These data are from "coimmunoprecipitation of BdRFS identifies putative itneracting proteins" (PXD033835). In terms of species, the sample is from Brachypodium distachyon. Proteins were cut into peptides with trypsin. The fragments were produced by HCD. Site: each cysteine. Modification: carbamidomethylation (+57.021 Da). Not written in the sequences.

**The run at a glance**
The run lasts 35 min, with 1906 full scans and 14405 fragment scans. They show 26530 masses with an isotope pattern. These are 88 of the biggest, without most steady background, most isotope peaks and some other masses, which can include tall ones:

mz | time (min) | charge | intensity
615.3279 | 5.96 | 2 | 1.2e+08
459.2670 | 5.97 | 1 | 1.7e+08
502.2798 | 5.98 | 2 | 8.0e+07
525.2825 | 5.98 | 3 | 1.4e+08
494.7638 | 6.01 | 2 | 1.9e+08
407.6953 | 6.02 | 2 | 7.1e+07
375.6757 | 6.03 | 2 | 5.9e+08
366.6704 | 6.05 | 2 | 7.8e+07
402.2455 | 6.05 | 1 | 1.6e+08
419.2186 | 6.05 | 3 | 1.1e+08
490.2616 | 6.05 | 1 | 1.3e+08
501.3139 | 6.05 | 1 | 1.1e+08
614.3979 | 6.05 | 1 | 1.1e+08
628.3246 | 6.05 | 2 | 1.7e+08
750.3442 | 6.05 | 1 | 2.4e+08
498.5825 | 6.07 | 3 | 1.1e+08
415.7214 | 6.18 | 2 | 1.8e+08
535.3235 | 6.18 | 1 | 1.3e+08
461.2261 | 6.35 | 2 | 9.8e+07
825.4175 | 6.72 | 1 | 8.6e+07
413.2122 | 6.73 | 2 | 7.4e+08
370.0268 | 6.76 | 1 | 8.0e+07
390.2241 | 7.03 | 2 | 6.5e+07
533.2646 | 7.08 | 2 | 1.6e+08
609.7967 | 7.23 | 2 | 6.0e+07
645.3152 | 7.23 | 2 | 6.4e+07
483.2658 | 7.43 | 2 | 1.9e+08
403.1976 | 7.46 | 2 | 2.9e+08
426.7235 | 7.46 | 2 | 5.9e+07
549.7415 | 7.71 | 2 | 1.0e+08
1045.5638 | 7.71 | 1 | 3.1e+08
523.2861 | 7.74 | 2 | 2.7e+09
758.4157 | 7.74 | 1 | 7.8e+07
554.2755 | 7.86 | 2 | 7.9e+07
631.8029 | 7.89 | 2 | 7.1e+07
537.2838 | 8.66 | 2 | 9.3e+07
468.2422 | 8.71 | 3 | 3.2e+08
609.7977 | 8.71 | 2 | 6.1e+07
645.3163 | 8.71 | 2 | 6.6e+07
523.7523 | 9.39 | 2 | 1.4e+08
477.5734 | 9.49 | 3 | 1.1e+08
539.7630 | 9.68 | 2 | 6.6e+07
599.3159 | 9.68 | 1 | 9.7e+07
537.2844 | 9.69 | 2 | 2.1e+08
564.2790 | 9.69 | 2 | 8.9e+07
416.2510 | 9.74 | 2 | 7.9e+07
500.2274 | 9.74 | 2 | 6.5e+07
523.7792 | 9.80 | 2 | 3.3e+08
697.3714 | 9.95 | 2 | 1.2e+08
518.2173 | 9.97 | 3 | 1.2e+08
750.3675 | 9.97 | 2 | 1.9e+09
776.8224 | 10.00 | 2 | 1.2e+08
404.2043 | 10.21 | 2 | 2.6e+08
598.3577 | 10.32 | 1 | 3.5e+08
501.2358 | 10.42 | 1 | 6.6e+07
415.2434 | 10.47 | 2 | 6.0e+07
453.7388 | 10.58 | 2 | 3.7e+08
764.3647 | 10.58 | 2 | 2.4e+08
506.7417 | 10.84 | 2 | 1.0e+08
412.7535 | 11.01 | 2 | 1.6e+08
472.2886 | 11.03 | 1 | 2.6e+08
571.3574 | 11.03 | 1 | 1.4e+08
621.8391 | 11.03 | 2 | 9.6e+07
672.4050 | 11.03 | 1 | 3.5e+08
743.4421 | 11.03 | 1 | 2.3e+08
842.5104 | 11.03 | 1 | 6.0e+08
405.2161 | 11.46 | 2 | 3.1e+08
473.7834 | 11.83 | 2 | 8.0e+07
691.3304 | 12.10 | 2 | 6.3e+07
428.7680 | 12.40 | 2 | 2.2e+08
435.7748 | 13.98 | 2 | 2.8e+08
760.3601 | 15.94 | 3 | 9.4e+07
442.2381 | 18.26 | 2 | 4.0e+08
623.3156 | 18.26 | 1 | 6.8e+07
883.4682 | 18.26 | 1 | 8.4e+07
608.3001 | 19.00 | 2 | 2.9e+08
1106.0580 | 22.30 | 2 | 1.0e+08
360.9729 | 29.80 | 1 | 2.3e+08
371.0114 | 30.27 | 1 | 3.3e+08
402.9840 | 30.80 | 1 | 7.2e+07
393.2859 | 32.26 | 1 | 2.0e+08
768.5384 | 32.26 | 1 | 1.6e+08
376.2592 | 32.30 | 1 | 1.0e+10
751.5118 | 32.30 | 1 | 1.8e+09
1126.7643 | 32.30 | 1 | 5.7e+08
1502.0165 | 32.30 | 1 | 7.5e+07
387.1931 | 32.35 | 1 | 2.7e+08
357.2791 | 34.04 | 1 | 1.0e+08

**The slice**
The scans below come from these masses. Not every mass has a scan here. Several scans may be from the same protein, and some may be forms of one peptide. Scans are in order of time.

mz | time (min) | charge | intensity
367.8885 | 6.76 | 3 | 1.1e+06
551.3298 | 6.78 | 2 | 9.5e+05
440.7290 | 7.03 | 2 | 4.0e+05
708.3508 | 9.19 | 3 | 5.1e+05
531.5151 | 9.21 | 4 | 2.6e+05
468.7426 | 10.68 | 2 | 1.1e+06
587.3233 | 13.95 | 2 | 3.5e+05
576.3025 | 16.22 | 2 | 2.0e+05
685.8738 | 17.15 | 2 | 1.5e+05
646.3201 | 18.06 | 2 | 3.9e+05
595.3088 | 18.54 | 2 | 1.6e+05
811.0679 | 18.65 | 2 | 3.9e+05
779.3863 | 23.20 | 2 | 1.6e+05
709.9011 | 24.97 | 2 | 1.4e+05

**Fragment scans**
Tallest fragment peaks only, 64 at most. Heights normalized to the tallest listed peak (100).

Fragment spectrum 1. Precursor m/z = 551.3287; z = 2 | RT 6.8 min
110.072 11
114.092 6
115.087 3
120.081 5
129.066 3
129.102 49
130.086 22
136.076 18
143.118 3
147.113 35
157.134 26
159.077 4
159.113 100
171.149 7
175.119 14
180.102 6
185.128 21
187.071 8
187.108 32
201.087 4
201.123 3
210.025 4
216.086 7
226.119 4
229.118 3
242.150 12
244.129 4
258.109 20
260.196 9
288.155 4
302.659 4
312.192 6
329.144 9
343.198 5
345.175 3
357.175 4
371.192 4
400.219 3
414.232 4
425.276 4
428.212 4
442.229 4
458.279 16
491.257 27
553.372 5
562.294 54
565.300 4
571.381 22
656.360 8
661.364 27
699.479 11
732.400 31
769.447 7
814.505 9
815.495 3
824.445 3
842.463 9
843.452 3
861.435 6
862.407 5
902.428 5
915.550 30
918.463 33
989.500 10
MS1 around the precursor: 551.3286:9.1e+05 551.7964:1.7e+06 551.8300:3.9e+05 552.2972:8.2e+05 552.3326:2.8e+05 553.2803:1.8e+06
Identified fragments: y(1) +K (147.113), y(2) +I (260.196), y(5) +PTL (571.381), y(6) +K (699.479), y(7) +D (814.505), y(8) +T (915.550), y(8)++ (458.279), b(2) +SV (187.108), b(3) +T (288.155), b(8) (842.463), y(1)-H2O (129.102), y(1)-NH3 (130.086), y(5)-H2O (553.372), b(8)-H2O (824.445), a(2) (159.113), internal-PTL (312.192), internal-TDK (345.175), internal-PTLI (425.276), internal-TDKP (442.229)
ID: SVTDKPTLIK
Match confidence: 0.99
Could also be: none found

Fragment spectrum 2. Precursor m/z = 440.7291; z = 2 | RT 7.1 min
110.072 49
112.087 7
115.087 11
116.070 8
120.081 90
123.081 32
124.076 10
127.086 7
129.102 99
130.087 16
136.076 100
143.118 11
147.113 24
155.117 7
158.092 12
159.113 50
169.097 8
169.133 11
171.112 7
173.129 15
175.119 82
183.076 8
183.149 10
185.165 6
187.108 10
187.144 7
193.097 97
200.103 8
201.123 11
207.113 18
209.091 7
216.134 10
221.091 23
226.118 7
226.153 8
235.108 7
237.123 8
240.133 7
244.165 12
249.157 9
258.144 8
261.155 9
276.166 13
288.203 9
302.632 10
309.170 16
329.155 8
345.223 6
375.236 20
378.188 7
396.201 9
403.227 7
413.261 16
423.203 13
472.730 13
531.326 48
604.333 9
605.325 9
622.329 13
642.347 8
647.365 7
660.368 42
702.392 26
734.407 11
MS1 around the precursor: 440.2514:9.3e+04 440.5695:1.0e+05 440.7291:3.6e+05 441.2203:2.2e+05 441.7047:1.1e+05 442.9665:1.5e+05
Identified fragments: y(1) +R (175.119), y(2) +T (276.166), y(3) +V (375.236), y(5) +GV (531.326), y(6) +E (660.368), b(2) +GY (221.091), y(1)-NH3 (158.092), a(2) (193.097), R-NH3 immonium (112.087), Y immonium (136.076)
ID: GYEGVVTR
Match confidence: 0.80
Could also be: none found

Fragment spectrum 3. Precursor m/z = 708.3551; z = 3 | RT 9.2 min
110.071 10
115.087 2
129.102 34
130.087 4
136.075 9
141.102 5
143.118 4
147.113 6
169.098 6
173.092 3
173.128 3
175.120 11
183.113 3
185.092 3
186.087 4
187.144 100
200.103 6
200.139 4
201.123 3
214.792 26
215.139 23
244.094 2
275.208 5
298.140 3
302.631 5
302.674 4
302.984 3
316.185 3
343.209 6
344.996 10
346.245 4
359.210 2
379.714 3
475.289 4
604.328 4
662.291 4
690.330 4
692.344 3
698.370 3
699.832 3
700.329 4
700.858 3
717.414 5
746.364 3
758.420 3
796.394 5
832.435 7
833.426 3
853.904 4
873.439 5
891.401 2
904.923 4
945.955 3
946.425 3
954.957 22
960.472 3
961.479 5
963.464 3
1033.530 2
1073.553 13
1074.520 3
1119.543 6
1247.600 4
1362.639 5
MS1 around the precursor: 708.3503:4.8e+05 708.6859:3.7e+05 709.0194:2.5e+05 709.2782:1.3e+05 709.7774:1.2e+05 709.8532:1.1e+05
Identified fragments: y(1) +K (147.113), y(2) +K (275.208), y(3) +A (346.245), y(4) +E (475.289), y(5) +E (604.328), y(5)++ (302.674), y(6) +L (717.414), y(6)++ (359.210), y(7) +D (832.435), y(8) +E (961.479), y(10) +SA (1119.543), y(12) +GA (1247.600), y(13) +D (1362.639), y(15)++ +TK (796.394), y(16)++ +D (853.904), y(18)++ +TT (954.957), b(2) +TI (215.139), b(3) +T (316.185), y(1)-H2O (129.102), y(1)-NH3 (130.087), y(18)-H2O++ (945.955), a(2) (187.144), internal-AK (200.139), internal-DGA (244.094)
ID: TITTDTKDGASAEDLEEAKK
Match confidence: 0.99
Could also be: none found

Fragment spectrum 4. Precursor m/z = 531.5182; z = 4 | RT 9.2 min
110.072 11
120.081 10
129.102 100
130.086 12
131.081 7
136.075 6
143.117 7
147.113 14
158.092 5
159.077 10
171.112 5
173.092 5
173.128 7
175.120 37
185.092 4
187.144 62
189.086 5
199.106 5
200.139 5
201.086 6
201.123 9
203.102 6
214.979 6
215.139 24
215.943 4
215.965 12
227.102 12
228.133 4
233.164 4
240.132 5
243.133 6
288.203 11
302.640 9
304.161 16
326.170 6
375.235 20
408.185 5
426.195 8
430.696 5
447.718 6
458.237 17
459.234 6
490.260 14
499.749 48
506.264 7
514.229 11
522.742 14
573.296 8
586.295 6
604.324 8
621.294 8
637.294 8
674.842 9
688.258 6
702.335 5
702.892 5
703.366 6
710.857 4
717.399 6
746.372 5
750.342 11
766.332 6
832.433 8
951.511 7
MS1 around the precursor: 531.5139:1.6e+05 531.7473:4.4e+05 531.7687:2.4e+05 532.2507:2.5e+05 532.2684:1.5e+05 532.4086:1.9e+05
Same neutral mass as scan 3, at another charge and at about the same time. Shared peaks include scan 3's b(2), y(1), y(5) and y(7).
Identified fragments: y(1) +K (147.113), y(5) (604.324), y(7) +DL (832.433), b(2) +TI (215.139), y(1)-H2O (129.102), y(1)-NH3 (130.086), b(13)-H2O++ (637.294), a(2) (187.144)
ID: TITTDTKDGASAEDLEEAKK
Match confidence: 0.60
Could also be: none found

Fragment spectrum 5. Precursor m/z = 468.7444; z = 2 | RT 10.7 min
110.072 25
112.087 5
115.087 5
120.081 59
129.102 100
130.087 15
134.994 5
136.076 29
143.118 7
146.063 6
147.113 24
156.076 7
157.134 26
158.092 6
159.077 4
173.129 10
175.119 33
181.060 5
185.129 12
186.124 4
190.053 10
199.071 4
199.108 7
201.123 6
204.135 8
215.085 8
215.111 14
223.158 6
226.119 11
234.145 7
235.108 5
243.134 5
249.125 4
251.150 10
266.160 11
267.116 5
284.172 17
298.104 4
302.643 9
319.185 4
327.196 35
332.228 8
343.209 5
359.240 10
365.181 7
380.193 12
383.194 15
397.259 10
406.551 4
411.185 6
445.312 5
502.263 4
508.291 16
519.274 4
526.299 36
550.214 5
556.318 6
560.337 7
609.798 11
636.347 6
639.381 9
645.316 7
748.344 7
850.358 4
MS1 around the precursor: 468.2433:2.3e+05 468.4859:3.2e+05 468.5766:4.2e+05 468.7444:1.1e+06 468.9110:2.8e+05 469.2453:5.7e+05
Identified fragments: y(1) +K (147.113), y(2) +H (284.172), y(3) +L (397.259), y(4) +E (526.299), y(5) +I (639.381), b(3) +[Gln->pyro-Glu]-QDA (298.104), b(4) +I (411.185), y(1)-H2O (129.102), y(1)-NH3 (130.087), y(2)-H2O (266.160), y(4)-H2O (508.291), a(2) (199.071), a(4) (383.194), internal-ELH (380.193), H immonium (110.072)
ID: [Gln->pyro-Glu]-QDAIELHK
Match confidence: 0.99
Could also be: none found

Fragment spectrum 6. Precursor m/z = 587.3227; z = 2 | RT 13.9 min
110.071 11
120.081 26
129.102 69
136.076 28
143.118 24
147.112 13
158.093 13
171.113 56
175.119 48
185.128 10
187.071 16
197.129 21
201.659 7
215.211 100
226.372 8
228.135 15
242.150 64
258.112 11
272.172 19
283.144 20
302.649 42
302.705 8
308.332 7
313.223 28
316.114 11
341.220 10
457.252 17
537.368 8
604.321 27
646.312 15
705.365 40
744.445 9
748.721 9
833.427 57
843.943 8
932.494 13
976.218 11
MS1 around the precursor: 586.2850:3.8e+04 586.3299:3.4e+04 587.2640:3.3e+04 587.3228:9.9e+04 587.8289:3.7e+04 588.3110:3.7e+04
Identified fragments: y(1) +R (175.119), y(2) +P (272.172), y(4) +GQ (457.252), y(5) +F (604.321), y(6) +T (705.365), y(7) +Q (833.427), y(8) +V (932.494), b(2) +IG (171.113), b(3) +A (242.150), b(4) +V (341.220), y(1)-NH3 (158.093), a(2) (143.118), a(4) (313.223), internal-VQ (228.135), F immonium (120.081)
ID: IGAVQTFGQPR
Match confidence: 0.99
Could also be: none found

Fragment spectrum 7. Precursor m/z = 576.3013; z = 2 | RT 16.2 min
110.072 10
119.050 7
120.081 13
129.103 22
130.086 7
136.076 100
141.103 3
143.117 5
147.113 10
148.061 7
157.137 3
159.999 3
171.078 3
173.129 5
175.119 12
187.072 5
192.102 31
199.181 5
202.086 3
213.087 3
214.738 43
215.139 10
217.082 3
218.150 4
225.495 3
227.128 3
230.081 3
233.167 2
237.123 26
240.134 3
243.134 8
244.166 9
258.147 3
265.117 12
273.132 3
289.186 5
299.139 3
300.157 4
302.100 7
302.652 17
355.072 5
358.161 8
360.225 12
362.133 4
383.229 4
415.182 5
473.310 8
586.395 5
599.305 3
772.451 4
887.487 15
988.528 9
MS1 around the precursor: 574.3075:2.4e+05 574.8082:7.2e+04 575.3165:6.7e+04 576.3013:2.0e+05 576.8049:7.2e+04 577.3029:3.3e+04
Identified fragments: y(1) +K (147.113), y(2) +A (218.150), y(3) +A (289.186), y(4) +A (360.225), y(5) +I (473.310), y(6) +L (586.395), y(8) +DA (772.451), y(9) +D (887.487), y(10) +T (988.528), b(2) +YT (265.117), y(1)-H2O (129.103), y(1)-NH3 (130.086), b(3)-H2O (362.133), a(2) (237.123), internal-DA (187.072), internal-TD (217.082), internal-DAL (300.157), internal-DDA (302.100), internal-DDAL (415.182), Y immonium (136.076)
ID: YTDDALIAAAK
Match confidence: 0.99
Could also be: none found

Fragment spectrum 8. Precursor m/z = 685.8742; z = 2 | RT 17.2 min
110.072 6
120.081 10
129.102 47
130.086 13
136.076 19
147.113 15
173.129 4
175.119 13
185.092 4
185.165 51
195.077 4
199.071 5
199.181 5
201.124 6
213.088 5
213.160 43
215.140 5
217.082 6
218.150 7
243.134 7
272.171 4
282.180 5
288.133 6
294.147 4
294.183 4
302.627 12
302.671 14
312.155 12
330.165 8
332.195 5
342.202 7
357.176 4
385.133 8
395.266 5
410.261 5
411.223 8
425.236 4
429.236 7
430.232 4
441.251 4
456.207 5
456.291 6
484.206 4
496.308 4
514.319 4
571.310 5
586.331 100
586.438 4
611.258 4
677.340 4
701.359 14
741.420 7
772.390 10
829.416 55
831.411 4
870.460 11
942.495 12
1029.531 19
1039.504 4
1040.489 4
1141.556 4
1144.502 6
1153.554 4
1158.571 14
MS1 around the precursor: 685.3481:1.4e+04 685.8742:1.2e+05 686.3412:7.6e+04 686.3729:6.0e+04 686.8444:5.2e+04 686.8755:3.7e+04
Identified fragments: y(1) +R (175.119), y(5) (586.331), y(6) +D (701.359), y(7) +A (772.390), y(8) +G (829.416), y(9) +L (942.495), y(10) +S (1029.531), y(11) +E (1158.571), b(2) +VL (213.160), b(3) +E (342.202), b(4) +S (429.236), y(11)-NH3 (1141.556), b(4)-H2O (411.223), a(2) (185.165), internal-SL-CO (173.129), internal-PS (185.092), internal-ES-H2O (199.071), internal-SL (201.124), internal-DP (213.088), internal-LE-CO (215.140), internal-ES (217.082), internal-LE (243.134), internal-LES-H2O (312.155), internal-LES (330.165), internal-LGAD (357.176)
ID: VLESLGADPSNIR
Match confidence: 0.99
Could also be: none found

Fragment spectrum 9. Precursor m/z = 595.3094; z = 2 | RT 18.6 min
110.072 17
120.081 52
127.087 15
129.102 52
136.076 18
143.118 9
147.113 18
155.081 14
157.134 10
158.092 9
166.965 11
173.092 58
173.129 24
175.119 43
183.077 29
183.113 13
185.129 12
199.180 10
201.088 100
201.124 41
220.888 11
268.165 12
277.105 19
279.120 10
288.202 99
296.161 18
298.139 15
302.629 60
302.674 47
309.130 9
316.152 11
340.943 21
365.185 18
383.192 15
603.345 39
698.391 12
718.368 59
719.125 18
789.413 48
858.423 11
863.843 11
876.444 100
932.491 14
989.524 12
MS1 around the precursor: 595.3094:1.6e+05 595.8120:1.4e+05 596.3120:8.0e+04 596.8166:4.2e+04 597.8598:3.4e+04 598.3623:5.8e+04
Identified fragments: y(1) +R (175.119), y(2) +L (288.202), y(5) +SLD (603.345), y(6) +D (718.368), y(7) +A (789.413), y(8) +S (876.444), y(9) +L (989.524), b(2) +EA (201.088), y(1)-NH3 (158.092), y(8)-H2O (858.423), b(2)-H2O (183.077), b(3)-H2O (296.161), b(4)-H2O (383.192), a(2) (173.092), internal-AL-CO (157.134), internal-LS-CO (173.129), internal-LS-H2O (183.113), internal-AL (185.129), internal-LS (201.124), internal-DSL-H2O (298.139), internal-DSL (316.152)
ID: EALSADSLDLR
Match confidence: 0.99
Could also be: none found

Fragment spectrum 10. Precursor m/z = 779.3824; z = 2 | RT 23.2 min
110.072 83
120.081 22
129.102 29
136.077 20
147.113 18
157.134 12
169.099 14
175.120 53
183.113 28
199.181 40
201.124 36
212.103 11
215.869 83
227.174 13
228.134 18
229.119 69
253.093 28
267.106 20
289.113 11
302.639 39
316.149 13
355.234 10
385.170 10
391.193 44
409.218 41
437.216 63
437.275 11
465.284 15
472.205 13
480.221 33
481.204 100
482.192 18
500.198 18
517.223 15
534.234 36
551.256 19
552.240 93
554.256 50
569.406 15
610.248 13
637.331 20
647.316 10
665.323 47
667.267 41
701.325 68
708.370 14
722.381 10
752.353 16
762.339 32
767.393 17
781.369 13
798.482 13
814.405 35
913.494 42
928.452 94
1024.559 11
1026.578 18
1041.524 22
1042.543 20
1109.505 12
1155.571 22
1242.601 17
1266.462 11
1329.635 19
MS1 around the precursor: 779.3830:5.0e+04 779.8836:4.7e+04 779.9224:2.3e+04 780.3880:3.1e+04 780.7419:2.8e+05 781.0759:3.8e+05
Identified fragments: y(1) +R (175.120), y(3) +SE (391.193), y(4) +Y (554.256), y(5) +F (701.325), y(6) +L (814.405), y(7) +N (928.452), y(8) +L (1041.524), y(9) +N (1155.571), y(10) +S (1242.601), y(11) +S (1329.635), y(11)++ (665.323), b(2) +LD (229.119), b(3) +S (316.149), b(5) +SN (517.223), b(4)-H2O (385.170), b(5)-NH3 (500.198), a(2) (201.124), internal-SSN (289.113), F immonium (120.081), Y immonium (136.077)
ID: LDSSNLNLFYSER
Match confidence: 0.99
Could also be: none found

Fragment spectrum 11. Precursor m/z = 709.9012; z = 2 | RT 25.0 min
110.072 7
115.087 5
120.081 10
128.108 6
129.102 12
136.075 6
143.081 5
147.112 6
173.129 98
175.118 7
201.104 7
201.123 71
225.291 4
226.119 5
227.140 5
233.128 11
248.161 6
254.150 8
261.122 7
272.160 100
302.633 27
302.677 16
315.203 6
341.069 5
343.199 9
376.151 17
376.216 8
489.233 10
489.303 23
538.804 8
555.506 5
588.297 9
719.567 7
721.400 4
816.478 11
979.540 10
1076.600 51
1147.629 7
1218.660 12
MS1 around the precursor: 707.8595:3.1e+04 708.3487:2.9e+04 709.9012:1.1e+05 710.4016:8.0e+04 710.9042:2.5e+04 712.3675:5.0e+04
Identified fragments: y(1) +K (147.112), y(2) +T (248.161), y(3) +Q (376.216), y(4) +L (489.303), y(7) +DLV (816.478), y(8) +Y (979.540), y(9) +P (1076.600), y(9)++ (538.804), y(10) +A (1147.629), y(11) +A (1218.660), b(2) +SI (201.123), b(3) +A (272.160), b(4) +A (343.199), y(1)-H2O (129.102), b(3)-H2O (254.150), a(2) (173.129), a(4) (315.203), internal-AA-CO (115.087), internal-AA (143.081), internal-PY-CO (233.128), internal-PY (261.122), internal-PYD (376.151), internal-PYDL (489.233), Y immonium (136.075)
ID: SIAAPYDLVLQTK
Match confidence: 0.99
Could also be: none found

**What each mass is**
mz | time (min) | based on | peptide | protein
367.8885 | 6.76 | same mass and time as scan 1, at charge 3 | SVTDKPTLIK | transketolase (I1H1V5)
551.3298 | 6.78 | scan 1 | SVTDKPTLIK | transketolase (I1H1V5)
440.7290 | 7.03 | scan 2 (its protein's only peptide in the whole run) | GYEGVVTR (uncertain) | Ribosomal protein L3 (I1IN75), if the peptide is right (rests on one peptide)
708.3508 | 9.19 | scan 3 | TITTDTKDGASAEDLEEAKK | Pre-mRNA-processing protein 40A (I1GXP7)
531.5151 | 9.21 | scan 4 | TITTDTKDGASAEDLEEAKK (uncertain) | Pre-mRNA-processing protein 40A (I1GXP7), if the peptide is right
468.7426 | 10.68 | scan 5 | [Gln->pyro-Glu]-QDAIELHK | Annexin (I1IPX7)
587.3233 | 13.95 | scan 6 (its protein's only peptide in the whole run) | IGAVQTFGQPR | Fungal lipase-type domain-containing protein (I1HLP4) (rests on one peptide)
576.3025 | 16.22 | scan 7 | YTDDALIAAAK | Clp R domain-containing protein (I1ITH3)
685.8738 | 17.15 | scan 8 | VLESLGADPSNIR | Clp R domain-containing protein (I1ITH3)
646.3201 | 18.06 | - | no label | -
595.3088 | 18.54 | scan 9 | EALSADSLDLR | Annexin (I1IPX7)
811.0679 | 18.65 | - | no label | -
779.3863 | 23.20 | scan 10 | LDSSNLNLFYSER | Glucose-6-phosphate 1-dehydrogenase (I1H4M6)
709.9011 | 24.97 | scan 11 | SIAAPYDLVLQTK | PdxS/SNZ N-terminal domain-containing protein (I1H4K1)

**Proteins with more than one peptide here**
- Scans 5 and 9: 2 peptides of Annexin (LOC100825553, I1IPX7). These scans cover residues 15-22 and 94-104 of its 315 residues.
- Scans 7 and 8: 2 peptides of Clp R domain-containing protein (LOC100825356, I1ITH3). These scans cover residues 211-223 and 456-466 of its 920 residues.